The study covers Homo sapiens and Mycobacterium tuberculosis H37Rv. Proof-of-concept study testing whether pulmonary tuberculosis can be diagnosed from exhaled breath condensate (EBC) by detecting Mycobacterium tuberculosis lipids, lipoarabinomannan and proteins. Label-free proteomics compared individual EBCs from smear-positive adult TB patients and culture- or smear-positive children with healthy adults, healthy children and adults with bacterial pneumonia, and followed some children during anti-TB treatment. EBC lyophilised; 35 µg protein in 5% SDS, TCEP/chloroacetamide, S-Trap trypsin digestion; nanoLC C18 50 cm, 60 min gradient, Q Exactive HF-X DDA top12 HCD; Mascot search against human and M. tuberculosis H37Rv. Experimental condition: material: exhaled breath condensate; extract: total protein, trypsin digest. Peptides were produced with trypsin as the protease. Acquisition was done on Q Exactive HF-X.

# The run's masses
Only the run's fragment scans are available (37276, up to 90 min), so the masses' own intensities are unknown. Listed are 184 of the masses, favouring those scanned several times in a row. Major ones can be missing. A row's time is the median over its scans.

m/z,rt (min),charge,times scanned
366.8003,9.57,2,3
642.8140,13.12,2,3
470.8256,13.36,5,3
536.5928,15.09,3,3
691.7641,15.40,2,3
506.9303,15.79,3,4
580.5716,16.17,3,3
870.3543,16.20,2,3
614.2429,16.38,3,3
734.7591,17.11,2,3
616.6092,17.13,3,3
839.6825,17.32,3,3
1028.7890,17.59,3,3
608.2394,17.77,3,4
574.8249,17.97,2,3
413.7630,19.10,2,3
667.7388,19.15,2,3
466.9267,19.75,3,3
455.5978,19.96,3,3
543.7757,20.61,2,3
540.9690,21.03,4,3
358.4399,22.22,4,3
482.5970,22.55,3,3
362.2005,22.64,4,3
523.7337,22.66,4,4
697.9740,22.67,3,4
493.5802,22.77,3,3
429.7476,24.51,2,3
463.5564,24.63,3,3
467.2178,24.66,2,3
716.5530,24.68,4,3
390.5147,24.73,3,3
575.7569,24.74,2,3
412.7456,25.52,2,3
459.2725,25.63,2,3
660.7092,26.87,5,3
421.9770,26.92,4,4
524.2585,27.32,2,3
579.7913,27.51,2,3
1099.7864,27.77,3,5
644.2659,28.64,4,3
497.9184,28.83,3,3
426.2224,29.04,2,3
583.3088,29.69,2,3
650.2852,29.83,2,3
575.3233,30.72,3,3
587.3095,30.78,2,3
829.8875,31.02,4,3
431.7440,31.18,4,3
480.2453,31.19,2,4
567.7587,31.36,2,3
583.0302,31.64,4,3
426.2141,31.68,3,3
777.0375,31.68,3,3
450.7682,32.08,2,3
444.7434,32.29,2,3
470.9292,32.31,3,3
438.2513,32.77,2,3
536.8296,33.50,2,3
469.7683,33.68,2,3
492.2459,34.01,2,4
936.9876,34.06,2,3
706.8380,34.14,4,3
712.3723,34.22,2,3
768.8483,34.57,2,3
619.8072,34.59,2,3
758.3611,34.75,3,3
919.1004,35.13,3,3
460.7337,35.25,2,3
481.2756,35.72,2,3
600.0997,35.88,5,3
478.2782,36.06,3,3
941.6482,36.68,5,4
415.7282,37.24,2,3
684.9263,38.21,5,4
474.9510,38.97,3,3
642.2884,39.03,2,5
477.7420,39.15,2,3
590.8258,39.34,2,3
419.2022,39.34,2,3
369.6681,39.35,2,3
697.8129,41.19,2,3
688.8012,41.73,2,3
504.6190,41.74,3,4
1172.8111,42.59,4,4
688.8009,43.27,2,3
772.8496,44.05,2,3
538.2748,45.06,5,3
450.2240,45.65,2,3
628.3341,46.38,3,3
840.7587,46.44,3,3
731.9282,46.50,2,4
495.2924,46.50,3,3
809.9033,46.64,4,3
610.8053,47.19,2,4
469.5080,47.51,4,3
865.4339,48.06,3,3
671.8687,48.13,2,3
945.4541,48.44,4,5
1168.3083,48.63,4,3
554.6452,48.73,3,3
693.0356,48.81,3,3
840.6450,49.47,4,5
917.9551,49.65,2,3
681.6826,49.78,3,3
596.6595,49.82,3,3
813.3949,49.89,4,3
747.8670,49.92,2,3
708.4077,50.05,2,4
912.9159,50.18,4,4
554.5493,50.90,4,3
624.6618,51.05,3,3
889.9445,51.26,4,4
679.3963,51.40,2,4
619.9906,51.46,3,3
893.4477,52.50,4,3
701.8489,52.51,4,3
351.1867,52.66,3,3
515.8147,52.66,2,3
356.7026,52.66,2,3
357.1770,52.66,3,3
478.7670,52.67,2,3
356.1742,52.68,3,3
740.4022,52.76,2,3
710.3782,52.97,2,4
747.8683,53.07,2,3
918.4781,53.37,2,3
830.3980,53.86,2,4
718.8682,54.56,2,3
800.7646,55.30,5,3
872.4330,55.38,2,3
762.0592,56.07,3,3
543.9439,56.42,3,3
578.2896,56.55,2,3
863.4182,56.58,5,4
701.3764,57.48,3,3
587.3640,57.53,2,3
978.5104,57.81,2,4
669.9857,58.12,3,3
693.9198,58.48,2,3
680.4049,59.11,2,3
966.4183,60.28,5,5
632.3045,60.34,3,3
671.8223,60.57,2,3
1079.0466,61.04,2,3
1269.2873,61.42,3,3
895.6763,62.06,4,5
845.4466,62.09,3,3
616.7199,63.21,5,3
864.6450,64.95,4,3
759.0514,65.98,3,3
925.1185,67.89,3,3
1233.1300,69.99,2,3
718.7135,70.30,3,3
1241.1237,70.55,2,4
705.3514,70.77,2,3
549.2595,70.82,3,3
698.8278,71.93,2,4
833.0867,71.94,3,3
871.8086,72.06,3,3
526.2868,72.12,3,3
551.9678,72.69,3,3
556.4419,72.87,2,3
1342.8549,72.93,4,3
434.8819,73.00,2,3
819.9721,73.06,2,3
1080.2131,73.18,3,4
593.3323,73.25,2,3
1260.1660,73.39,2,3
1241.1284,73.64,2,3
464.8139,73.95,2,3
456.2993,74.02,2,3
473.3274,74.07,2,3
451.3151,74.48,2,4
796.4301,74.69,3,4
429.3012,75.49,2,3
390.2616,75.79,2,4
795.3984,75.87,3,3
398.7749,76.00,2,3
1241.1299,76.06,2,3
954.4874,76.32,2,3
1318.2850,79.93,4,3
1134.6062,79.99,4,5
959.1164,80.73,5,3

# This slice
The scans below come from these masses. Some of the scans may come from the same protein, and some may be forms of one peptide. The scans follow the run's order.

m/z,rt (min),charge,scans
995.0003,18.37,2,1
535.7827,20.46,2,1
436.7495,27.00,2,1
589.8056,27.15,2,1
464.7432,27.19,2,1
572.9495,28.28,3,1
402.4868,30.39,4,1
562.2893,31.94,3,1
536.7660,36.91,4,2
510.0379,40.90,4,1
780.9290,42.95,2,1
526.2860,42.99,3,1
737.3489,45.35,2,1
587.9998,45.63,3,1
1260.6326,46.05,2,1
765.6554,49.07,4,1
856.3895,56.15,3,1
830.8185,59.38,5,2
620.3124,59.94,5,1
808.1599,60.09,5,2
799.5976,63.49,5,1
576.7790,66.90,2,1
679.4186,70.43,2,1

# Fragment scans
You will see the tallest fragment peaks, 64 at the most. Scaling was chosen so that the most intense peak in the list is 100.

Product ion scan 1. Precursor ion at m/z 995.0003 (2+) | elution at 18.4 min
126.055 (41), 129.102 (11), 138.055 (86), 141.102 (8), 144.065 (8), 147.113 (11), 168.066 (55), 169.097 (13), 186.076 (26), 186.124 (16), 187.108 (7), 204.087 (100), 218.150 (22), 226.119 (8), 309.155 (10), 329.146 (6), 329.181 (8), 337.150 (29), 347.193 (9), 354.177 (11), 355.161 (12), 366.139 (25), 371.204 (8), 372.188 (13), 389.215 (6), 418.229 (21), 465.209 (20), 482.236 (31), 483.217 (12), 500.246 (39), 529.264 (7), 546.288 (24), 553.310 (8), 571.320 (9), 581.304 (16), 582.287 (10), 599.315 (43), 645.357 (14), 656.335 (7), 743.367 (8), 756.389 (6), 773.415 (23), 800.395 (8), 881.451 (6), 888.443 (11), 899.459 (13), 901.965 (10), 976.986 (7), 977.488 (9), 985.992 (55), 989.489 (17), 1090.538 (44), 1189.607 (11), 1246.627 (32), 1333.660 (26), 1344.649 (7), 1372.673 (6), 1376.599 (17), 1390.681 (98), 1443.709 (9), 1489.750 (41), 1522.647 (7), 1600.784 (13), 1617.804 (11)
Peaks accounted for: 147.11 -> y_1 +K; 218.15 -> y_2 +A; 347.19 -> y_3 +E; 418.23 -> y_4 +A; 546.29 -> y_5 +Q; 645.36 -> y_6 +V; 773.42 -> y_7 +Q; 888.44 -> y_8 +D; 989.49 -> y_9 +T; 1090.54 -> y_10 +T; 1189.61 -> y_11 +V; 1246.63 -> y_12 +G; 1333.66 -> y_13 +S; 1390.68 -> y_14 +G; 1489.75 -> y_15 +V; 1617.80 -> y_16 +Q; 901.97 -> y_18(2+) +GK; 372.19 -> b_3 +(+57.02)-EGK; 500.25 -> b_4 +Q; 599.32 -> b_5 +V; 656.34 -> b_6 +G; 743.37 -> b_7 +S; 800.40 -> b_8 +G; 899.46 -> b_9 +V; 1344.65 -> b_13; 1443.71 -> b_14 +V; 129.10 -> y_1-18; 329.18 -> y_3-18; 529.26 -> y_5-17; 756.39 -> y_7-17; 1372.67 -> y_14-18; 1600.78 -> y_16-17; 354.18 -> b_3-18; 355.16 -> b_3-17; 482.24 -> b_4-18; 483.22 -> b_4-17; 581.30 -> b_5-18; 582.29 -> b_5-17; 881.45 -> b_9-18; 571.32 -> a_5; 985.99 -> p-18(2+); 186.12 -> internal GK; 329.15 -> internal QAE
Sequences that fit: {"(+57.02)-EGKQVGSGVTTDQVQAEAK": "60%", "EGK(+57.02)QVGSGVTTDQVQAEAK": "10%"}
Localization is not certain.
From: Immunoglobulin heavy constant mu (IGHM, P01871) (or a close relative), if the peptide is right

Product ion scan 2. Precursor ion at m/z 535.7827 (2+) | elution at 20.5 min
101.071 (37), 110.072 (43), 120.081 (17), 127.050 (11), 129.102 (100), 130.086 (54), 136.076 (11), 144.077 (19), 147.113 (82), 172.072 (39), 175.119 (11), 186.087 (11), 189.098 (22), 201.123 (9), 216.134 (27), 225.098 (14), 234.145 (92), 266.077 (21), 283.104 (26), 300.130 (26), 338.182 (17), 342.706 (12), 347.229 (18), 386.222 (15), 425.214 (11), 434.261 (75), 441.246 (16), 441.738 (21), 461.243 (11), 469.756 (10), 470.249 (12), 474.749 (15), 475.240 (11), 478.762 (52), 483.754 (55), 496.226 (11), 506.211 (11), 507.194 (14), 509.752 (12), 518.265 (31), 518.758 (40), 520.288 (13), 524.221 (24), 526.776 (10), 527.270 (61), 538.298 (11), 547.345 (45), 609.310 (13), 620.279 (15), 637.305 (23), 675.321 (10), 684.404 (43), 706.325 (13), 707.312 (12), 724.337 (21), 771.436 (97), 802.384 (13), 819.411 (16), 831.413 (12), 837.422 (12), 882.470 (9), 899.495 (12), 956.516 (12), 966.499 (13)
Peaks accounted for: 147.11 -> y_1 +K; 234.15 -> y_2 +S; 347.23 -> y_3 +L; 434.26 -> y_4 +S; 547.35 -> y_5 +I; 684.40 -> y_6 +H; 342.71 -> y_6(2+); 771.44 -> y_7 +S; 386.22 -> y_7(2+); 899.50 -> y_8 +Q; 956.52 -> y_9 +G; 478.76 -> y_9(2+); 172.07 -> b_2 +NG; 300.13 -> b_3 +Q; 524.22 -> b_5 +SH; 637.31 -> b_6 +I; 724.34 -> b_7 +S; 837.42 -> b_8 +L; 129.10 -> y_1-18; 130.09 -> y_1-17; 216.13 -> y_2-18; 882.47 -> y_8-17; 441.25 -> y_8-18(2+); 441.74 -> y_8-17(2+); 469.76 -> y_9-18(2+); 470.25 -> y_9-17(2+); 283.10 -> b_3-17; 506.21 -> b_5-18; 507.19 -> b_5-17; 620.28 -> b_6-17; 706.33 -> b_7-18; 707.31 -> b_7-17; 819.41 -> b_8-18; 144.08 -> a_2; 496.23 -> a_5; 609.31 -> a_6; 526.78 -> p-18(2+); 527.27 -> p-17(2+); 186.09 -> internal GQ; 201.12 -> internal IS; 225.10 -> internal SH; 338.18 -> internal SHI; 425.21 -> internal SHIS; 101.07 -> Imm-Q; 110.07 -> Imm-H
Sequences that fit: {"NGQSHISLSK": "99%"}
From: Complement C4-B (C4B, P0C0L5) (or a close relative)

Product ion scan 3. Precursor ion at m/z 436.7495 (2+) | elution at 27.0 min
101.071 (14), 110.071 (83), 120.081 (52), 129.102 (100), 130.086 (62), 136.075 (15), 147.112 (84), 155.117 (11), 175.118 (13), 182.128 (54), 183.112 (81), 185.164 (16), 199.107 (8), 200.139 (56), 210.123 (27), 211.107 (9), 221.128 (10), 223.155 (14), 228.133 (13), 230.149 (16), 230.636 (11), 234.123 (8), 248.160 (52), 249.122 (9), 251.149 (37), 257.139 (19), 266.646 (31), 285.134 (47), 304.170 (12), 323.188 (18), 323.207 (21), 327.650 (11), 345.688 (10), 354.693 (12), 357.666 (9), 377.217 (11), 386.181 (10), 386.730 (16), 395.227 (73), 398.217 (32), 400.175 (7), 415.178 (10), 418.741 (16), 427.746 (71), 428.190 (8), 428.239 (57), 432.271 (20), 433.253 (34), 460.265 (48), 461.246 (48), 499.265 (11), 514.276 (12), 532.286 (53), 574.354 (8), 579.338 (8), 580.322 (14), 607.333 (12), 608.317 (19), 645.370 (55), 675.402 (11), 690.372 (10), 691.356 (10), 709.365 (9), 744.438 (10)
Peaks accounted for: 147.11 -> y_1 +K; 248.16 -> y_2 +T; 395.23 -> y_3 +F; 532.29 -> y_4 +H; 266.65 -> y_4(2+); 645.37 -> y_5 +L; 323.19 -> y_5(2+); 744.44 -> y_6 +V; 228.13 -> b_2 +QV; 129.10 -> y_1-18; 130.09 -> y_1-17; 230.15 -> y_2-18; 377.22 -> y_3-18; 514.28 -> y_4-18; 210.12 -> b_2-18; 211.11 -> b_2-17; 323.21 -> b_3-18; 460.27 -> b_4-18; 461.25 -> b_4-17; 230.64 -> b_4-18(2+); 607.33 -> b_5-18; 608.32 -> b_5-17; 304.17 -> b_5-18(2+); 709.37 -> b_6-17; 354.69 -> b_6-18(2+); 101.07 -> a_1; 200.14 -> a_2; 427.75 -> p-18(2+); 428.24 -> p-17(2+); 221.13 -> internal FT-28; 223.16 -> internal LH-28; 249.12 -> internal FT; 251.15 -> internal LH; 257.14 -> internal HF-28; 285.13 -> internal HF; 386.18 -> internal HFT; 398.22 -> internal LHF; 499.27 -> internal LHFT; 110.07 -> Imm-H; 120.08 -> Imm-F
Sequences that fit: {"QVLHFTK": "99%"}
From: Complement C4-B (C4B, P0C0L5) (or a close relative)

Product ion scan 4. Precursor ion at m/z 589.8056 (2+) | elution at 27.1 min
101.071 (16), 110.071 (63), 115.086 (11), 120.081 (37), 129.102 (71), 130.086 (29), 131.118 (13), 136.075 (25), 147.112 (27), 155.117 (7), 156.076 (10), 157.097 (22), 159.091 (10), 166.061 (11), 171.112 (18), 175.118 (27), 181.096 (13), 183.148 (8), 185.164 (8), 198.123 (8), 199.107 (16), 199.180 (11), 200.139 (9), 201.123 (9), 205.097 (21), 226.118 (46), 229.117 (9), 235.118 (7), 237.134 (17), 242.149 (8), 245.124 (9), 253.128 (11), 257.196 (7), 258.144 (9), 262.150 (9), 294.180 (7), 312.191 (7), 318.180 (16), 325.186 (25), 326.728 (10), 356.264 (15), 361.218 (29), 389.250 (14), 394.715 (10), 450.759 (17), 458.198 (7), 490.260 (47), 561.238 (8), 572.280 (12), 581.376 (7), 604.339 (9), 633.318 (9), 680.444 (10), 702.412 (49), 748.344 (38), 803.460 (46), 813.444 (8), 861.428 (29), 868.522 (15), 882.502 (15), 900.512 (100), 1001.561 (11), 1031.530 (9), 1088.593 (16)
Peaks accounted for: 147.11 -> y_1 +K; 389.25 -> y_3 +GK(+57.02); 633.32 -> y_5 +ED; 748.34 -> y_6 +D; 861.43 -> y_7 +L; 1031.53 -> y_9 +GL; 205.10 -> b_2 +FG; 318.18 -> b_3 +L; 129.10 -> y_1-18; 130.09 -> y_1-17; 120.08 -> Imm-F
Sequences that fit: {"FGLLDEDGK(+57.02)K": "70%"}
From: Complement C4-B (C4B, P0C0L5) (or a close relative), if the peptide is right

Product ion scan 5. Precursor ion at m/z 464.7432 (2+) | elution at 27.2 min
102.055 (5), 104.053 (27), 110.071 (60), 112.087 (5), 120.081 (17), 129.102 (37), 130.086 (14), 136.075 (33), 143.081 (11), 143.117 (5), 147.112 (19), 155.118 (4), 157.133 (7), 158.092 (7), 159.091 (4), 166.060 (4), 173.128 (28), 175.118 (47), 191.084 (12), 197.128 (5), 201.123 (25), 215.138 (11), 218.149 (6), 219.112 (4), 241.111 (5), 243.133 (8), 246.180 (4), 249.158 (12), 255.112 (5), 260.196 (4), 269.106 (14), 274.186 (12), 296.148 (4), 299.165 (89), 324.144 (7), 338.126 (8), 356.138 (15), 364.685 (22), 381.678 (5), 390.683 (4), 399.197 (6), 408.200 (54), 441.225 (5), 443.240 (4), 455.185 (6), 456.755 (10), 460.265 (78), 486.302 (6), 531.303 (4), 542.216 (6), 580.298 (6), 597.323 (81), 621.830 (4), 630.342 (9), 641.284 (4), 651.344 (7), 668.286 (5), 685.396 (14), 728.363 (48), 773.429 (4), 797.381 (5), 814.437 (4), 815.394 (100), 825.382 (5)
Peaks accounted for: 175.12 -> y_1 +R; 274.19 -> y_2 +V; 460.27 -> y_3 +W; 597.32 -> y_4 +H; 299.17 -> y_4(2+); 728.36 -> y_5 +M; 364.69 -> y_5(2+); 815.39 -> y_6 +S; 408.20 -> y_6(2+); 201.12 -> b_2 +LS; 158.09 -> y_1-17; 443.24 -> y_3-17; 580.30 -> y_4-17; 797.38 -> y_6-18; 399.20 -> y_6-18(2+); 173.13 -> a_2; 241.11 -> internal MH-28; 269.11 -> internal MH; 296.15 -> internal HW-28; 324.14 -> internal HW; 338.13 -> internal SMH-18; 356.14 -> internal SMH; 455.19 -> internal MHW; 542.22 -> internal SMHW; 104.05 -> Imm-M; 110.07 -> Imm-H; 112.09 -> Imm-R-17; 159.09 -> Imm-W
Sequences that fit: {"LSMHWVR": "99%"}
From: Immunoglobulin heavy variable 1-24 (IGHV1-24, A0A0C4DH33)

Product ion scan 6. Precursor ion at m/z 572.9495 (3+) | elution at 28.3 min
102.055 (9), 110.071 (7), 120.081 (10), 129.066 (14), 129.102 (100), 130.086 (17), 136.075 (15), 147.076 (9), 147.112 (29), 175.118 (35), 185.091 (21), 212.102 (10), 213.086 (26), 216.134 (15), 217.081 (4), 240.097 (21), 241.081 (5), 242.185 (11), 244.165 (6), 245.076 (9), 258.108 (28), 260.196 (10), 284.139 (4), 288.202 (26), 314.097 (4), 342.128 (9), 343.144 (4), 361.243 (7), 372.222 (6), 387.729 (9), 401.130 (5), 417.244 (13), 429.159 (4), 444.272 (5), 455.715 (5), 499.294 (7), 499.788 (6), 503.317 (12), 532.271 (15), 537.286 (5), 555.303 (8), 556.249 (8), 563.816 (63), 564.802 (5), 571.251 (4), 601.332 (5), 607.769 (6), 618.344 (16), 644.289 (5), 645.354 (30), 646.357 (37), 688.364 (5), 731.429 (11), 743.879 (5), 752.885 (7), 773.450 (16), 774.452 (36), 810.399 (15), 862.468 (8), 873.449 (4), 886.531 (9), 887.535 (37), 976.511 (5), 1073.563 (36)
Peaks accounted for: 147.11 -> y_1 +K; 260.20 -> y_2 +L; 361.24 -> y_3 +T; 503.32 -> y_5 +AA; 618.34 -> y_6 +D; 731.43 -> y_7 +I; 862.47 -> y_8 +M; 976.51 -> y_9 +N; 1073.56 -> y_10 +P; 537.29 -> y_10(2+); 601.33 -> y_11(2+) +K; 688.36 -> y_13(2+) +SS; 752.89 -> y_14(2+) +E; 810.40 -> y_15(2+) +D; 213.09 -> b_2 +PD; 342.13 -> b_3 +E; 429.16 -> b_4 +S; 644.29 -> b_6 +SK; 607.77 -> b_11(2+); 129.10 -> y_1-18; 130.09 -> y_1-17; 242.19 -> y_2-18; 743.88 -> y_14-18(2+); 185.09 -> a_2; 258.11 -> internal DAA; 343.14 -> internal PNM; 571.25 -> internal PNMID; 102.06 -> Imm-E
Sequences that fit: {"PDESSKPNMIDAATLK": "99%"}
From: Fibrinogen gamma chain (FGG, P02679)

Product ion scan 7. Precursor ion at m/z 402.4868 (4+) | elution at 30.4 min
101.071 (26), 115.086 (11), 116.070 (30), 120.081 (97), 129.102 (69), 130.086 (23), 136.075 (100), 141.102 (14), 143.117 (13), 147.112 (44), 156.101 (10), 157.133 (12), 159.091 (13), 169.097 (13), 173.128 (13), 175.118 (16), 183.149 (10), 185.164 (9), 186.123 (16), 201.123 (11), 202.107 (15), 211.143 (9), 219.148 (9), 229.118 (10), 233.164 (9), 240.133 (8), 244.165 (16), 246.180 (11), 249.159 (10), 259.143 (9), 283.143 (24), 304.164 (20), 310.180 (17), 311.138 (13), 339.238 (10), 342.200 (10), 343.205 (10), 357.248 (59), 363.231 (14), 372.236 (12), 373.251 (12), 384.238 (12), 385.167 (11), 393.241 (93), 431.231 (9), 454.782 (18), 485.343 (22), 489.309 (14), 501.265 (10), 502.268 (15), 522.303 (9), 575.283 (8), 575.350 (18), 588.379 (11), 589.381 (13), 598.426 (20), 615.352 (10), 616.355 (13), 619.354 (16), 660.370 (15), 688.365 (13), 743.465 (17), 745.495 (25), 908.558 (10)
Peaks accounted for: 147.11 -> y_1 +K; 357.25 -> y_3 +PL; 485.34 -> y_4 +K; 598.43 -> y_5 +I; 745.50 -> y_6 +F; 373.25 -> y_6(2+); 908.56 -> y_7 +Y; 454.78 -> y_7(2+); 129.10 -> y_1-18; 130.09 -> y_1-17; 339.24 -> y_3-18; 101.07 -> a_2; 120.08 -> Imm-F; 136.08 -> Imm-Y
Sequences that fit: {"GAK(+57.02)QSGLYFIKPLK": "20%", "(+57.02)-GAKQSGLYFIKPLK": "15%"}
Localization is not certain.
From: Fibrinogen gamma chain (FGG, P02679), if the peptide is right

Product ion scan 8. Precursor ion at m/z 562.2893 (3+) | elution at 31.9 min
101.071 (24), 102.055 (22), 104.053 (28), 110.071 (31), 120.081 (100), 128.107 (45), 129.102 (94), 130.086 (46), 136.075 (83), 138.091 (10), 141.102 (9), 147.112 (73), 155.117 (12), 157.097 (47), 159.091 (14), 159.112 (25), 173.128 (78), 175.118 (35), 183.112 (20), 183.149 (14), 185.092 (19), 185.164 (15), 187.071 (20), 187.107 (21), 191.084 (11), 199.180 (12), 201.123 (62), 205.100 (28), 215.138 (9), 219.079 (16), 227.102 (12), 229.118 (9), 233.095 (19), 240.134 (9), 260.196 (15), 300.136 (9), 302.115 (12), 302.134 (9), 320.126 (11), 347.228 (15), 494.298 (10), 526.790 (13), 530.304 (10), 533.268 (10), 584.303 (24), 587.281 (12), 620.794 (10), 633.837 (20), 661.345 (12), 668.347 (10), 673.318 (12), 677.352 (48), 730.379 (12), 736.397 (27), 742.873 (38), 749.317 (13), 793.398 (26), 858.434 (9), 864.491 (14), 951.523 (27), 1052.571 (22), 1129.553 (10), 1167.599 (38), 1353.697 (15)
Peaks accounted for: 147.11 -> y_1 +K; 260.20 -> y_2 +L; 347.23 -> y_3 +S; 494.30 -> y_4 +F; 736.40 -> y_6 +NQ; 864.49 -> y_7 +K; 951.52 -> y_8 +S; 1052.57 -> y_9 +T; 526.79 -> y_9(2+); 1167.60 -> y_10 +D; 584.30 -> y_10(2+); 633.84 -> y_11(2+) +V; 1353.70 -> y_12 +S; 677.35 -> y_12(2+); 742.87 -> y_13(2+) +M; 793.40 -> y_14(2+) +T; 201.12 -> b_2 +VT; 129.10 -> y_1-18; 130.09 -> y_1-17; 668.35 -> y_12-18(2+); 183.11 -> b_2-18; 587.28 -> b_11-18(2+); 173.13 -> a_2; 159.11 -> internal SV-28; 187.11 -> internal SV; 191.08 -> internal MS-28; 205.10 -> internal TM-28; 219.08 -> internal MS; 233.10 -> internal TM; 302.12 -> internal TMS-18; 302.13 -> internal SVD; 320.13 -> internal TMS; 101.07 -> Imm-Q; 104.05 -> Imm-M; 120.08 -> Imm-F
Sequences that fit: {"VTMSVDTSKNQFSLK": "99%"}
From: Immunoglobulin heavy variable 4-28 (IGHV4-28, A0A0C4DH34)

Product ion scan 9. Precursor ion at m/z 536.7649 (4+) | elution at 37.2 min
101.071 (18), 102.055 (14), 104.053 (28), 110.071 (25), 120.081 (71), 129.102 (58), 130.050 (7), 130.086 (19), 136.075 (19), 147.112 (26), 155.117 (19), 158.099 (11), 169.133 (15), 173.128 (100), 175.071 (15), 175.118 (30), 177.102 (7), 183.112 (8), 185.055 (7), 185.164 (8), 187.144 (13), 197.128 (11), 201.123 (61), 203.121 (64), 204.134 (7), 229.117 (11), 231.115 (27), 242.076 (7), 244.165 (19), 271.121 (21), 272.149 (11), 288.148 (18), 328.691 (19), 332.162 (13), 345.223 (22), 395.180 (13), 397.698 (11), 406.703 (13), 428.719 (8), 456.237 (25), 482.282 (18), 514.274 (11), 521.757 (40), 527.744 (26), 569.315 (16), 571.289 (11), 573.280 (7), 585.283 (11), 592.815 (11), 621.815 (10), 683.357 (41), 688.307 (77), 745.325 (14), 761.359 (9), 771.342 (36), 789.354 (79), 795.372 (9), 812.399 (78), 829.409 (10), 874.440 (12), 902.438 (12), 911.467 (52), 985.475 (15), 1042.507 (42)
Peaks accounted for: 175.12 -> y_1 +R; 345.22 -> y_3 +GL; 482.28 -> y_4 +H; 569.32 -> y_5 +S; 683.36 -> y_6 +N; 812.40 -> y_7 +E; 406.70 -> y_7(2+); 911.47 -> y_8 +V; 456.24 -> y_8(2+); 1042.51 -> y_9 +M; 521.76 -> y_9(2+); 571.29 -> y_10(2+) +V; 621.82 -> y_11(2+) +T; 288.15 -> b_2 +MR; 573.28 -> b_5 +PST; 688.31 -> b_6 +D; 789.35 -> b_7 +T; 395.18 -> b_7(2+); 902.44 -> b_8 +I; 985.48 -> b_18(2+); 795.37 -> y_7-17; 397.70 -> y_7-18(2+); 271.12 -> b_2-17; 771.34 -> b_7-18; 761.36 -> a_7; 874.44 -> a_8; 173.13 -> internal TV-28; 183.11 -> internal TV-18; 201.12 -> internal TV; 203.12 -> internal VM-28; 229.12 -> internal VE; 231.12 -> internal VM; 332.16 -> internal TVM; 102.06 -> Imm-E; 104.05 -> Imm-M; 110.07 -> Imm-H
Sequences that fit: {"MRPSTDTITVMVENSHGLR": "90%"}
From: Complement C4-B (C4B, P0C0L5) (or a close relative)

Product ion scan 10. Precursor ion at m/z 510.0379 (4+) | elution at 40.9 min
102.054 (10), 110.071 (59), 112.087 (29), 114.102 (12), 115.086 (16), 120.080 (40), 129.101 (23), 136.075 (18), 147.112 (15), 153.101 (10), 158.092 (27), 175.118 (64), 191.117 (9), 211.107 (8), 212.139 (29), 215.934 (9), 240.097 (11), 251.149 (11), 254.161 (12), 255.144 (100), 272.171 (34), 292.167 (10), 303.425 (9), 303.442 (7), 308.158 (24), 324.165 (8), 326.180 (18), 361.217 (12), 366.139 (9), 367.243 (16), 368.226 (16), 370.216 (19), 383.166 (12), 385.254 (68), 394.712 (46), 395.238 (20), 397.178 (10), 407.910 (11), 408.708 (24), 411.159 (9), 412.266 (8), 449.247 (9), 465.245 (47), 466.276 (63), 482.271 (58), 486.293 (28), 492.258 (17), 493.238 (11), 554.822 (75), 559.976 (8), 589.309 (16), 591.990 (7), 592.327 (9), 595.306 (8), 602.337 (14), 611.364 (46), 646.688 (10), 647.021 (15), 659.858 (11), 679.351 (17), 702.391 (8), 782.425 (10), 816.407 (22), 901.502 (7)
Peaks accounted for: 175.12 -> y_1 +R; 361.22 -> y_3 +SV; 492.26 -> y_4 +M; 589.31 -> y_5 +P; 702.39 -> y_6 +L; 486.29 -> y_8(2+) +LR; 554.82 -> y_9(2+) +H; 370.22 -> y_9(3+); 611.36 -> y_10(2+) +L; 407.91 -> y_10(3+); 646.69 -> y_15(3+); 679.35 -> b_5; 816.41 -> b_6 +H; 408.71 -> b_6(2+); 465.25 -> b_7(2+) +L; 158.09 -> y_1-17; 659.86 -> b_10-17(2+); 367.24 -> internal RLP; 102.05 -> Imm-E; 110.07 -> Imm-H; 112.09 -> Imm-R-17; 120.08 -> Imm-F; 647.02 -> y_15(3+) iso1
Sequences that fit: {"VFREFHLHLRLPMSVR": "99%"}
From: Complement C4-B (C4B, P0C0L5) (or a close relative)

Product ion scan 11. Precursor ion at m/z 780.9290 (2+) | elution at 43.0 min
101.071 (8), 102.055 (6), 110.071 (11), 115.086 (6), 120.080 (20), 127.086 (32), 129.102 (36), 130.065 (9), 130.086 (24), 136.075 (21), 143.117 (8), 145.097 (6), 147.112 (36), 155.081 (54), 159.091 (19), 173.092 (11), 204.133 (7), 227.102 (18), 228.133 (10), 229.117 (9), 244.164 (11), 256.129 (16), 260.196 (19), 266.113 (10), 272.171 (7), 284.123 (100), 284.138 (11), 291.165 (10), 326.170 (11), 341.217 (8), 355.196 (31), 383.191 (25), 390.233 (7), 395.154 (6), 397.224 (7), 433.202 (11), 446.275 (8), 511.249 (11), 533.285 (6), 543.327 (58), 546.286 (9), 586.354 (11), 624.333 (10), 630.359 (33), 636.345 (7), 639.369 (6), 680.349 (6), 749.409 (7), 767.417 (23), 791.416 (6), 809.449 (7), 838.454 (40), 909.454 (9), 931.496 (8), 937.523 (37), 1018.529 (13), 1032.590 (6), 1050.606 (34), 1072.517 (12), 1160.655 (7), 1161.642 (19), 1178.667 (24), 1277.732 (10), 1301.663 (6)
Peaks accounted for: 147.11 -> y_1 +K; 260.20 -> y_2 +L; 446.28 -> y_3 +W; 543.33 -> y_4 +P; 630.36 -> y_5 +S; 767.42 -> y_6 +H; 838.45 -> y_7 +A; 937.52 -> y_8 +V; 1050.61 -> y_9 +L; 1178.67 -> y_10 +Q; 1277.73 -> y_11 +V; 639.37 -> y_11(2+); 155.08 -> b_2 +GP; 284.12 -> b_3 +E; 383.19 -> b_4 +V; 511.25 -> b_5 +Q; 624.33 -> b_6 +L; 931.50 -> b_9 +VAH; 1018.53 -> b_10 +S; 1301.66 -> b_12 +PW; 129.10 -> y_1-18; 130.09 -> y_1-17; 749.41 -> y_6-18; 1032.59 -> y_9-18; 1160.66 -> y_10-18; 1161.64 -> y_10-17; 266.11 -> b_3-18; 127.09 -> a_2; 256.13 -> a_3; 355.20 -> a_4; 227.10 -> internal PE; 228.13 -> internal VQ; 229.12 -> internal EV; 284.14 -> internal PW; 326.17 -> internal PEV; 341.22 -> internal VQL; 397.22 -> internal PWL; 101.07 -> Imm-Q; 102.06 -> Imm-E; 110.07 -> Imm-H; 159.09 -> Imm-W
Sequences that fit: {"GPEVQLVAHSPWLK": "99%"}
From: Complement C4-B (C4B, P0C0L5) (or a close relative)

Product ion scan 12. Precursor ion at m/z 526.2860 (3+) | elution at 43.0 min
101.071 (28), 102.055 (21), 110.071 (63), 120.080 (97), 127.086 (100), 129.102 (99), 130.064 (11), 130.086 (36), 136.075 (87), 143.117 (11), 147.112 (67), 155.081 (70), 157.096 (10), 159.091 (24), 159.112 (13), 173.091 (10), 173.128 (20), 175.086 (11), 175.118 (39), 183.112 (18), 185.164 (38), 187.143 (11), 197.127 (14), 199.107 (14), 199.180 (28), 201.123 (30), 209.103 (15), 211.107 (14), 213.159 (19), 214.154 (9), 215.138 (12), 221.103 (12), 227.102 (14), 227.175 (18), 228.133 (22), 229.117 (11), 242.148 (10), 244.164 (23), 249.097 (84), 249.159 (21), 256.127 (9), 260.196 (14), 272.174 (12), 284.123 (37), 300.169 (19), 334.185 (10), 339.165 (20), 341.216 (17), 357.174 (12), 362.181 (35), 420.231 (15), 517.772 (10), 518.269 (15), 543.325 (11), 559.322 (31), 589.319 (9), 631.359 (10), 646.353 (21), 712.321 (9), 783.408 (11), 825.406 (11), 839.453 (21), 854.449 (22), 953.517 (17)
Compared with scan 11, the neutral mass is about 15.99 Da heavier. Recurring here: scan 11's b_2, b_3, y_1 and y_2. Shifted by that mass: scan 11's y_4 to 559.32, y_5 to 646.35, y_6 to 783.41, y_7 to 854.45, y_8 to 953.52.
Peaks accounted for: 147.11 -> y_1 +K; 260.20 -> y_2 +L; 559.32 -> y_4 +PW(+15.99); 646.35 -> y_5 +S; 783.41 -> y_6 +H; 854.45 -> y_7 +A; 953.52 -> y_8 +V; 155.08 -> b_2 +GP; 284.12 -> b_3 +E; 129.10 -> y_1-18; 130.09 -> y_1-17; 589.32 -> y_10-17(2+); 127.09 -> a_2; 256.13 -> a_3; 339.17 -> internal EVQ-18; 341.22 -> internal VQL; 357.17 -> internal EVQ; 101.07 -> Imm-Q; 102.06 -> Imm-E; 110.07 -> Imm-H; 159.09 -> Imm-W
Sequences that fit: {"GPEVQLVAHSPW(+15.99)LK": "60%", "GPEVQLVAHSP(+15.99)WLK": "10%"}
Localization is not certain.
From: Complement C4-B (C4B, P0C0L5) (or a close relative), if the peptide is right

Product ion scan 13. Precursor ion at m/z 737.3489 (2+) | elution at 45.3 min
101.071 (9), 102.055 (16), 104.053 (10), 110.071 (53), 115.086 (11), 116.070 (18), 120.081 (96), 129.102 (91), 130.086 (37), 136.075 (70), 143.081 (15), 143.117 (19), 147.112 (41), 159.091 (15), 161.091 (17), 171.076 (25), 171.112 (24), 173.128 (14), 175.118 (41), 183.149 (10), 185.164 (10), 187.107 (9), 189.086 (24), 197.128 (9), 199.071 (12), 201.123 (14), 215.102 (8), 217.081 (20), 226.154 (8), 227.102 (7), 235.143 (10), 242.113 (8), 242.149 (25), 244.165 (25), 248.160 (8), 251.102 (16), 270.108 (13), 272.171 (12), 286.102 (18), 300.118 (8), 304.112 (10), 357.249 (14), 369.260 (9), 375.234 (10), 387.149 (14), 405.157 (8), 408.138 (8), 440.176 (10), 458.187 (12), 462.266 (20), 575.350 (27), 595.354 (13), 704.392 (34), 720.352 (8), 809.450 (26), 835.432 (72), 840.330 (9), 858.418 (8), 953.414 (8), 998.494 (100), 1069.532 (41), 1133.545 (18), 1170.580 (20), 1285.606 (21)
Peaks accounted for: 175.12 -> y_1 +R; 375.23 -> y_3 +SL; 462.27 -> y_4 +S; 575.35 -> y_5 +L; 704.39 -> y_6 +E; 835.43 -> y_7 +M; 998.49 -> y_8 +Y; 1069.53 -> y_9 +A; 1170.58 -> y_10 +T; 1285.61 -> y_11 +D; 189.09 -> b_2 +ST; 304.11 -> b_3 +D; 405.16 -> b_4 +T; 171.08 -> b_2-18; 286.10 -> b_3-18; 387.15 -> b_4-18; 458.19 -> b_5-18; 161.09 -> a_2; 173.13 -> internal LS-28; 199.07 -> internal TD-18; 201.12 -> internal LS; 217.08 -> internal TD; 102.06 -> Imm-E; 104.05 -> Imm-M; 136.08 -> Imm-Y
Sequences that fit: {"STDTAYMELSSLR": "99%"}
From: Immunoglobulin heavy variable 1-24 (IGHV1-24, A0A0C4DH33) (or a close relative)

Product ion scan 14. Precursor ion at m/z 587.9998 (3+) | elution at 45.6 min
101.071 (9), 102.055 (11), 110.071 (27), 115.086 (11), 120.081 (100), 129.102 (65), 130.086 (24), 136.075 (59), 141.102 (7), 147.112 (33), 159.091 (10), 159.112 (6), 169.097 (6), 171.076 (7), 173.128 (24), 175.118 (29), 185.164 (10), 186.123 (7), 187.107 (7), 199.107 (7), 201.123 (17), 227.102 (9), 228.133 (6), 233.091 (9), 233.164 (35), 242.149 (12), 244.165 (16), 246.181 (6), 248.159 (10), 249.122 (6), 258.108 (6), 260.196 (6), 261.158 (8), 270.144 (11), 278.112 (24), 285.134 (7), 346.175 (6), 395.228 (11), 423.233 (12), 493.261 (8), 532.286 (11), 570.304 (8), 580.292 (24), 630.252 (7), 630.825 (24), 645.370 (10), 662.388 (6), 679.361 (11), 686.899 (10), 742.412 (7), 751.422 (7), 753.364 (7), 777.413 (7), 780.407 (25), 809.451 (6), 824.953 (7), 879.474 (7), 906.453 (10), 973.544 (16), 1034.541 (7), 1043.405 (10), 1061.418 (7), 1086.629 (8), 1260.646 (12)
Compared with scan 3, this peptide measures about 889.49 Da heavier. Shared peaks include scan 3's y_1, y_2, y_3, y_4 and y_5.
Peaks accounted for: 147.11 -> y_1 +K; 248.16 -> y_2 +T; 395.23 -> y_3 +F; 532.29 -> y_4 +H; 645.37 -> y_5 +L; 973.54 -> y_8 +TQV; 1086.63 -> y_9 +I; 686.90 -> y_11(2+) +TK(+57.02); 751.42 -> y_12(2+) +E; 824.95 -> y_13(2+) +F; 261.16 -> b_2 +LF; 129.10 -> y_1-18; 130.09 -> y_1-17; 742.41 -> y_12-18(2+); 233.16 -> a_2; 101.07 -> Imm-Q; 102.06 -> Imm-E; 110.07 -> Imm-H; 120.08 -> Imm-F
Sequences that fit: {"LFETK(+57.02)ITQVLHFTK": "70%"}
From: Complement C4-B (C4B, P0C0L5) (or a close relative), if the peptide is right

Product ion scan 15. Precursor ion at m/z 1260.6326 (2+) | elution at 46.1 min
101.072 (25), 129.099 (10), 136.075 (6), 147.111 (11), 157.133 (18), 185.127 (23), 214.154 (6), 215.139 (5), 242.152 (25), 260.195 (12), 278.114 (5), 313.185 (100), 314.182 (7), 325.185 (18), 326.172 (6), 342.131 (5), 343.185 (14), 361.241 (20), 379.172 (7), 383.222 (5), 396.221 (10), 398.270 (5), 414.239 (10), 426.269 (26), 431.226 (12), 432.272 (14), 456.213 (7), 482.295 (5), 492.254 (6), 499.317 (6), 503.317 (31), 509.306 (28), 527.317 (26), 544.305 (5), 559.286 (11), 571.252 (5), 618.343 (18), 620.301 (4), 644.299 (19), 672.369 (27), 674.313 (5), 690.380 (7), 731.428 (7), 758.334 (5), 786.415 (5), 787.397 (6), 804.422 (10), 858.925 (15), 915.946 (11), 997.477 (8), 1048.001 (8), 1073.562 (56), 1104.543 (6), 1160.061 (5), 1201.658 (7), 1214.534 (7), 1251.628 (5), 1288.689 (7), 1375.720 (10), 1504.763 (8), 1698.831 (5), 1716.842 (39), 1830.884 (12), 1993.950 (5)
Relative to scan 6, the neutral mass is about 803.42 Da heavier. The peaks in common include scan 6's y_1, y_2, y_3, y_5, y_6, y_7 and y_10.
Peaks accounted for: 147.11 -> y_1 +K; 260.20 -> y_2 +L; 361.24 -> y_3 +T; 503.32 -> y_5 +AA; 618.34 -> y_6 +D; 731.43 -> y_7 +I; 1073.56 -> y_10 +PNM; 1201.66 -> y_11 +K; 1288.69 -> y_12 +S; 1375.72 -> y_13 +S; 1504.76 -> y_14 +E; 1716.84 -> y_16 +PD; 858.93 -> y_16(2+); 1830.88 -> y_17 +N; 915.95 -> y_17(2+); 1993.95 -> y_18 +Y; 997.48 -> y_18(2+); 1048.00 -> y_19(2+) +T; 1104.54 -> y_20(2+) +L; 185.13 -> b_2 +AI; 313.19 -> b_3 +Q; 426.27 -> b_4 +L; 527.32 -> b_5 +T; 690.38 -> b_6 +Y; 804.42 -> b_7 +N; 1698.83 -> y_16-18; 1160.06 -> y_21-17(2+); 509.31 -> b_5-18; 672.37 -> b_6-18; 786.42 -> b_7-18; 787.40 -> b_7-17; 157.13 -> a_2; 1251.63 -> p-18(2+); 215.14 -> internal LT; 278.11 -> internal YN; 342.13 -> internal PDE; 571.25 -> internal PNMID; 101.07 -> Imm-Q; 136.08 -> Imm-Y
Sequences that fit: {"AIQLTYNPDESSKPNMIDAATLK": "99%"}
From: Fibrinogen gamma chain (FGG, P02679)

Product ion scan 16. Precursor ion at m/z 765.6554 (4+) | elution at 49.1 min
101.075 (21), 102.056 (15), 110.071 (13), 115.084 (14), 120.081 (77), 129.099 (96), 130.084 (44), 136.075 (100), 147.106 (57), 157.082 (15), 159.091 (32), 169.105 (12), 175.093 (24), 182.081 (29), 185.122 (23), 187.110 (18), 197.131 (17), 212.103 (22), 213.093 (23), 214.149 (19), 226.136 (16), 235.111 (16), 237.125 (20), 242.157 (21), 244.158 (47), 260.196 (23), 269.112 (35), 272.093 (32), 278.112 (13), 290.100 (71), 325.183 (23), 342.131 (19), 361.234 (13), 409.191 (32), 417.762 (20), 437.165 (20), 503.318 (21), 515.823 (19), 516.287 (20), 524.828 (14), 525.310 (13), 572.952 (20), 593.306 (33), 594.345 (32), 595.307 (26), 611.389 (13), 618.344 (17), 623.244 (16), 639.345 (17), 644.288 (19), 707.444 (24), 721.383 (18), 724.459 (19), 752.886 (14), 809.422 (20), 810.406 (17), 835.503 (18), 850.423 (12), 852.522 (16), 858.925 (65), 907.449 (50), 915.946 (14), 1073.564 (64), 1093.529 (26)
Peaks accounted for: 260.20 -> y_2 +LK; 503.32 -> y_5 +AAT; 618.34 -> y_6 +D; 1073.56 -> y_10; 752.89 -> y_14(2+); 810.41 -> y_15(2+) +D; 858.93 -> y_16(2+) +P; 572.95 -> y_16(3+); 915.95 -> y_17(2+) +N; 611.39 -> b_5; 852.52 -> b_7 +IQ; 130.08 -> y_1-17; 707.44 -> b_6-17; 835.50 -> b_7-17; 417.76 -> b_7-18(2+); 524.83 -> b_9-18(2+); 342.13 -> internal PDE; 644.29 -> internal PDESSK; 102.06 -> Imm-E; 136.08 -> Imm-Y
Sequences that fit: {"QLIK(+57.02)AIQLTYNPDESSKPNMIDAATLK": "35%"}
From: Fibrinogen gamma chain (FGG, P02679), if the peptide is right

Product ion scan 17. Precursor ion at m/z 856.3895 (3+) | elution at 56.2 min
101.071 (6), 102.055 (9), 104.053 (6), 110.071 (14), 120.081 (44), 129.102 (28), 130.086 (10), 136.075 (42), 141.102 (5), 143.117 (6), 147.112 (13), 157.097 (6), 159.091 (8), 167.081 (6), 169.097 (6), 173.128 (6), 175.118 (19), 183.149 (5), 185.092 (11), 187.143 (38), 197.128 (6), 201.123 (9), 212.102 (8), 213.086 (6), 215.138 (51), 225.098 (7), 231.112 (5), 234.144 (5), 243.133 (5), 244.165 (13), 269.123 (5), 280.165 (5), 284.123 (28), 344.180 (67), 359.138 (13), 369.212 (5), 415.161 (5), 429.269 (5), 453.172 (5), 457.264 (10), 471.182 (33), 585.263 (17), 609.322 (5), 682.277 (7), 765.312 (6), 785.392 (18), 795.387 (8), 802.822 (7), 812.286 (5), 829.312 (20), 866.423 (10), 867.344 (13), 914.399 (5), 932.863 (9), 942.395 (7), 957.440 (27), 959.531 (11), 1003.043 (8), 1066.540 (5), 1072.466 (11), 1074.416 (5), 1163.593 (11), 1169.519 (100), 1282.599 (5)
Peaks accounted for: 175.12 -> y_1 +R; 785.39 -> y_6; 957.44 -> y_8 +GD; 1072.47 -> y_9 +D; 1169.52 -> y_10 +P; 585.26 -> y_10(2+); 1282.60 -> y_11 +I; 215.14 -> b_2 +TL; 344.18 -> b_3 +E; 457.26 -> b_4 +I; 197.13 -> b_2-18; 795.39 -> b_8-17; 187.14 -> a_2; 429.27 -> a_4; 185.09 -> internal DP-28; 212.10 -> internal PN; 213.09 -> internal DP; 243.13 -> internal LE; 269.12 -> internal PGN; 359.14 -> internal PNM(+15.99); 471.18 -> internal PGNSD; 102.06 -> Imm-E; 104.05 -> Imm-M; 120.08 -> Imm-F; 136.08 -> Imm-Y
Sequences that fit: {"TLEIPGNSDPNM(+15.99)IPDGDFNSYVR": "90%"}
From: Complement C4-B (C4B, P0C0L5) (or a close relative)

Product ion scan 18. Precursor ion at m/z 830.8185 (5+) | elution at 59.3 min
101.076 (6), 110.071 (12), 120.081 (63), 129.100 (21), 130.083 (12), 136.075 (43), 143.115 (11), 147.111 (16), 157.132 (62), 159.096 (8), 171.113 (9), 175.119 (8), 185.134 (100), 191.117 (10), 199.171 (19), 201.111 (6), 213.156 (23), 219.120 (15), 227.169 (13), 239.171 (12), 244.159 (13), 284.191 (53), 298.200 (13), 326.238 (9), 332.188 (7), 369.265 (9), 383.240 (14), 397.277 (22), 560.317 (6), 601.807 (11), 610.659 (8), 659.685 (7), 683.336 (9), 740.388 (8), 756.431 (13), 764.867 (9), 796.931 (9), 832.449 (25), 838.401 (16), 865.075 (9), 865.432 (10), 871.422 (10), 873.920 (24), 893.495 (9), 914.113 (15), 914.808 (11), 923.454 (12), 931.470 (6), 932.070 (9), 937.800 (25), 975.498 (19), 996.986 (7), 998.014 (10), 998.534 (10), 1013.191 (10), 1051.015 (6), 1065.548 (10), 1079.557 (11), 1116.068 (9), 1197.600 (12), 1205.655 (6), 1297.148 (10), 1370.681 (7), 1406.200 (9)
Peaks accounted for: 175.12 -> y_1 +R; 560.32 -> y_5; 756.43 -> y_7 +PV; 893.50 -> y_8 +H; 1065.55 -> y_10 +GD; 601.81 -> y_11(2+) +H; 683.34 -> y_12(2+) +Y; 764.87 -> y_13(2+) +Y; 838.40 -> y_14(2+) +F; 873.92 -> y_15(2+) +A; 923.45 -> y_16(2+) +V; 996.99 -> y_17(2+) +F; 1205.66 -> b_11; 740.39 -> b_13(2+) +HH; 796.93 -> b_14(2+) +L; 832.45 -> b_15(2+) +A; 1079.56 -> b_19(2+); 1197.60 -> b_31(3+); 110.07 -> Imm-H; 120.08 -> Imm-F; 136.08 -> Imm-Y
Sequences that fit: {"RTLTSVSVFVDHHLAPSFYFVAFYYHGDHPVANSLR": "90%"}
From: Complement C4-B (C4B, P0C0L5) (or a close relative)

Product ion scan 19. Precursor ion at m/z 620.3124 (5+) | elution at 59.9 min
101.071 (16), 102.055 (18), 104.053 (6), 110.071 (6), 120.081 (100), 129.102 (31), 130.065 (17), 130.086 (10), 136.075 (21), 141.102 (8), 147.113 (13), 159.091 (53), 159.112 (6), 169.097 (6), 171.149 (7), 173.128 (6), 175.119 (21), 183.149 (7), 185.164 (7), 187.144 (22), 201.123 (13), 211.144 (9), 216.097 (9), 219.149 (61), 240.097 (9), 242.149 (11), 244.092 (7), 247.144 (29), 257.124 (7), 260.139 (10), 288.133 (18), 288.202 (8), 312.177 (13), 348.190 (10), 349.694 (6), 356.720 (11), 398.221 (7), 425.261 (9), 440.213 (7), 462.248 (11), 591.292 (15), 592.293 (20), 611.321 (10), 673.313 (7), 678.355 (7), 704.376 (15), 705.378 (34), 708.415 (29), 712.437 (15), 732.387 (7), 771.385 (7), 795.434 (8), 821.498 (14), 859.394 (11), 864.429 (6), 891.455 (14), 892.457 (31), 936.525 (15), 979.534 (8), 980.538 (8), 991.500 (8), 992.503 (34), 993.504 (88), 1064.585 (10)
Peaks accounted for: 175.12 -> y_1 +R; 312.18 -> y_2 +H; 425.26 -> y_3 +I; 708.42 -> y_6 +SPV; 821.50 -> y_7 +L; 936.53 -> y_8 +D; 1064.59 -> y_9 +Q; 678.36 -> y_12(2+) +GSF; 771.39 -> y_14(2+) +AD; 242.15 -> b_2 +LQ; 673.31 -> b_6; 859.39 -> b_7 +W; 244.09 -> internal ADG; 101.07 -> Imm-Q; 102.06 -> Imm-E; 110.07 -> Imm-H; 120.08 -> Imm-F; 159.09 -> Imm-W
Sequences that fit: {"LQETSNWLLSQQQADGSFQDLSPVIHR": "90%"}
From: Complement C4-B (C4B, P0C0L5)
Probable co-eluting peptide: FVTWIEGVMR (2+), giving 247.14 -> b_2; 348.19 -> b_3; 462.25 -> y_4; 591.29 -> y_5; 704.38 -> y_6; 991.50 -> y_8

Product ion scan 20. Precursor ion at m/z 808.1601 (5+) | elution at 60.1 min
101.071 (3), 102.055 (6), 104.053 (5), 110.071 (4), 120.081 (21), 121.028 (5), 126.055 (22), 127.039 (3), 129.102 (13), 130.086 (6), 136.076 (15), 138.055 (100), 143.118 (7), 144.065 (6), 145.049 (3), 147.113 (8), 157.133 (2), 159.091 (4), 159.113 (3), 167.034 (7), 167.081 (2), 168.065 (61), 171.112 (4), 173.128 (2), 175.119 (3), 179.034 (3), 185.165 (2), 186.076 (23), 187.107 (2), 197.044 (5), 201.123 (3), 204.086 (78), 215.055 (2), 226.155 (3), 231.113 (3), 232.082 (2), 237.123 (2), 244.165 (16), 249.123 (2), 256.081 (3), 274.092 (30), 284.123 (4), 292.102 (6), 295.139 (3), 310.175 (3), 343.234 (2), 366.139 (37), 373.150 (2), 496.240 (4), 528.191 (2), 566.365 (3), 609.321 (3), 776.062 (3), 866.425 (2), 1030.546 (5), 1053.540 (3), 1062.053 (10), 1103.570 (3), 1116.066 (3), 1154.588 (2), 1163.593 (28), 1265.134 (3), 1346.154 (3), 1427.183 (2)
Peaks accounted for: -
Sequences that fit: not identified

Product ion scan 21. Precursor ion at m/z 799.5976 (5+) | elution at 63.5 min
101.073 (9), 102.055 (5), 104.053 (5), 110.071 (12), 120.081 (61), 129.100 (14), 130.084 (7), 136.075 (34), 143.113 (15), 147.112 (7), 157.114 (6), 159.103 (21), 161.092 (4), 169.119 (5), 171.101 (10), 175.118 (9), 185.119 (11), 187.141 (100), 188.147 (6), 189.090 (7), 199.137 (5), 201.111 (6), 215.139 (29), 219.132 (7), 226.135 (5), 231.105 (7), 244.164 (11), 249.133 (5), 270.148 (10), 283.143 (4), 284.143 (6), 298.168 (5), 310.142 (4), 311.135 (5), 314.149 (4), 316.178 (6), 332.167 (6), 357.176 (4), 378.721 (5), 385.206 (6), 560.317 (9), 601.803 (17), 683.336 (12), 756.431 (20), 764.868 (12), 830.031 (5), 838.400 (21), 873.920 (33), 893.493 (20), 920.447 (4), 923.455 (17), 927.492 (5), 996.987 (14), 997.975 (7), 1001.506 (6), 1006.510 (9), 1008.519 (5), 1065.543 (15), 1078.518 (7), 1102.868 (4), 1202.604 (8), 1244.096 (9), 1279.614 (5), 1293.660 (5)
Compared with scan 18, this peptide measures about 156.10 Da lighter. Recurring here: scan 18's y_10, y_11(2+), y_12(2+), y_13(2+), y_14(2+), y_15(2+), y_16(2+) and y_17(2+). Moved by the same mass, divided by the ion's charge: that scan's b_19(2+) to 1001.51 (b_18(2+) here).
Peaks accounted for: 175.12 -> y_1 +R; 560.32 -> y_5; 756.43 -> y_7 +PV; 378.72 -> y_7(2+); 893.49 -> y_8 +H; 1008.52 -> y_9 +D; 1065.54 -> y_10 +G; 1202.60 -> y_11 +H; 601.80 -> y_11(2+); 683.34 -> y_12(2+) +Y; 764.87 -> y_13(2+) +Y; 838.40 -> y_14(2+) +F; 873.92 -> y_15(2+) +A; 923.46 -> y_16(2+) +V; 996.99 -> y_17(2+) +F; 1078.52 -> y_18(2+) +Y; 1244.10 -> y_21(2+) +PSF; 1279.61 -> y_22(2+) +A; 1102.87 -> y_28(3+); 215.14 -> b_2 +TL; 1001.51 -> b_18(2+); 385.21 -> b_4-18; 110.07 -> Imm-H; 120.08 -> Imm-F; 136.08 -> Imm-Y
Sequences that fit: {"TLTSVSVFVDHHLAPSFYFVAFYYHGDHPVANSLR": "99%"}
From: Complement C4-B (C4B, P0C0L5) (or a close relative)

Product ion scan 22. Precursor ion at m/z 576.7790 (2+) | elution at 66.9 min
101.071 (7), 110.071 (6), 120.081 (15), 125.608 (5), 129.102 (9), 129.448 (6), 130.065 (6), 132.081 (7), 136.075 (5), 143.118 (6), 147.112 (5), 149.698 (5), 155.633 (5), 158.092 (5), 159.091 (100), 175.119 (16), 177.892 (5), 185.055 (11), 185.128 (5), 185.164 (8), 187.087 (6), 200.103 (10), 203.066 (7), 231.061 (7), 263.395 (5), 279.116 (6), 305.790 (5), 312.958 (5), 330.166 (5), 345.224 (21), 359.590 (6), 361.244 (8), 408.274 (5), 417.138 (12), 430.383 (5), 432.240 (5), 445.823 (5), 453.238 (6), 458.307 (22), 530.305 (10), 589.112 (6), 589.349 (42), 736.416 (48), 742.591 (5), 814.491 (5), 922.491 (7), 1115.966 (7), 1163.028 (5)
Peaks accounted for: 175.12 -> y_1 +R; 345.22 -> y_3 +GL; 458.31 -> y_4 +L; 589.35 -> y_5 +M; 736.42 -> y_6 +F; 922.49 -> y_7 +W; 231.06 -> b_2 +DD; 417.14 -> b_3 +W; 158.09 -> y_1-17; 453.24 -> y_7-17(2+); 203.07 -> a_2; 279.12 -> internal FM; 120.08 -> Imm-F; 159.09 -> Imm-W
Sequences that fit: {"DDWFMLGLR": "99%"}
From: Sex hormone-binding globulin (SHBG, P04278)

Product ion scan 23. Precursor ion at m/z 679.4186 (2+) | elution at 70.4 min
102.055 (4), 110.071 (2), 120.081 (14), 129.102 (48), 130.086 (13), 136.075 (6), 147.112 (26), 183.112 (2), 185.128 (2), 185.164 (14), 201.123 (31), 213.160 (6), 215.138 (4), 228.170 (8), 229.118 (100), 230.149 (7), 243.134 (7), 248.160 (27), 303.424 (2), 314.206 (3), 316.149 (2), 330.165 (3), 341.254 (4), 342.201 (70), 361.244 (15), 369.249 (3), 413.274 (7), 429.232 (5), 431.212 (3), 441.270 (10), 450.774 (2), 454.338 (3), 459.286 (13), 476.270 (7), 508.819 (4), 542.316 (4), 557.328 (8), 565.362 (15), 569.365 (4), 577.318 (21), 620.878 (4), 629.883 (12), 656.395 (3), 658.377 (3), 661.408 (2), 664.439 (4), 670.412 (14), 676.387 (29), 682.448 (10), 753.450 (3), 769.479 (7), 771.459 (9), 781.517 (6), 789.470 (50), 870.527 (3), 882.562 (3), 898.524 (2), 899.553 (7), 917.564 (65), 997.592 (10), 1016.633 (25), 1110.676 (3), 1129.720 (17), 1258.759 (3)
Peaks accounted for: -
Sequences that fit: unassigned

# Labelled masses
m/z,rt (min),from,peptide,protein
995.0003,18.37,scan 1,(+57.02)-EGKQVGSGVTTDQVQAEAK (uncertain),"IGHM (or a close relative), if the peptide is right"
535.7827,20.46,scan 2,NGQSHISLSK,C4B (or a close relative)
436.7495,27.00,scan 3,QVLHFTK,C4B (or a close relative)
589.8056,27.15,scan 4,FGLLDEDGK(+57.02)K (uncertain),"C4B (or a close relative), if the peptide is right"
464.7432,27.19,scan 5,LSMHWVR,IGHV1-24
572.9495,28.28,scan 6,PDESSKPNMIDAATLK,FGG
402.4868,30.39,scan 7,GAK(+57.02)QSGLYFIKPLK (only a guess),"FGG, if the peptide is right"
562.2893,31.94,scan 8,VTMSVDTSKNQFSLK,IGHV4-28
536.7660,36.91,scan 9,MRPSTDTITVMVENSHGLR,C4B (or a close relative)
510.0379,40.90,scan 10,VFREFHLHLRLPMSVR,C4B (or a close relative)
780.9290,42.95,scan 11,GPEVQLVAHSPWLK,C4B (or a close relative)
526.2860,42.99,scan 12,GPEVQLVAHSPW(+15.99)LK (uncertain),"C4B (or a close relative), if the peptide is right"
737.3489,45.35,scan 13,STDTAYMELSSLR,IGHV1-24 (or a close relative)
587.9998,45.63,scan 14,LFETK(+57.02)ITQVLHFTK (uncertain),"C4B (or a close relative), if the peptide is right"
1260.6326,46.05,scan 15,AIQLTYNPDESSKPNMIDAATLK,FGG
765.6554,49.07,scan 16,QLIK(+57.02)AIQLTYNPDESSKPNMIDAATLK (only a guess),"FGG, if the peptide is right"
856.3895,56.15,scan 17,TLEIPGNSDPNM(+15.99)IPDGDFNSYVR,C4B (or a close relative)
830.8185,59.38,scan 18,RTLTSVSVFVDHHLAPSFYFVAFYYHGDHPVANSLR,C4B (or a close relative)
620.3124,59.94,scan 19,LQETSNWLLSQQQADGSFQDLSPVIHR,C4B
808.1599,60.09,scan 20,not assigned,-
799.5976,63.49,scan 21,TLTSVSVFVDHHLAPSFYFVAFYYHGDHPVANSLR,C4B (or a close relative)
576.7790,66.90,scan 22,DDWFMLGLR,SHBG
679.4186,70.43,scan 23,not assigned,-

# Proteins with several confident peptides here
- Scans 2, 3, 9, 10, 11, 17, 18, 19 and 21: 9 peptides of Complement C4-B (C4B, P0C0L5). These scans cover residues 105-118, 167-185, 307-316, 524-559, 829-844, 957-979, 1100-1126 and 1649-1655 of its 1744 residues. 8 of the peptides could also come from a close relative. Scans 4, 12 and 14 may belong here too.
- Scans 5 and 13: 2 peptides of Immunoglobulin heavy variable 1-24 (IGHV1-24, A0A0C4DH33). These scans cover residues 51-57 and 94-106 of its 117 residues. 1 of the peptides could also come from a close relative.
- Scans 6 and 15: 2 peptides of Fibrinogen gamma chain (FGG, P02679). These scans cover residues 89-111 of its 453 residues. Scans 7 and 16 may belong here too.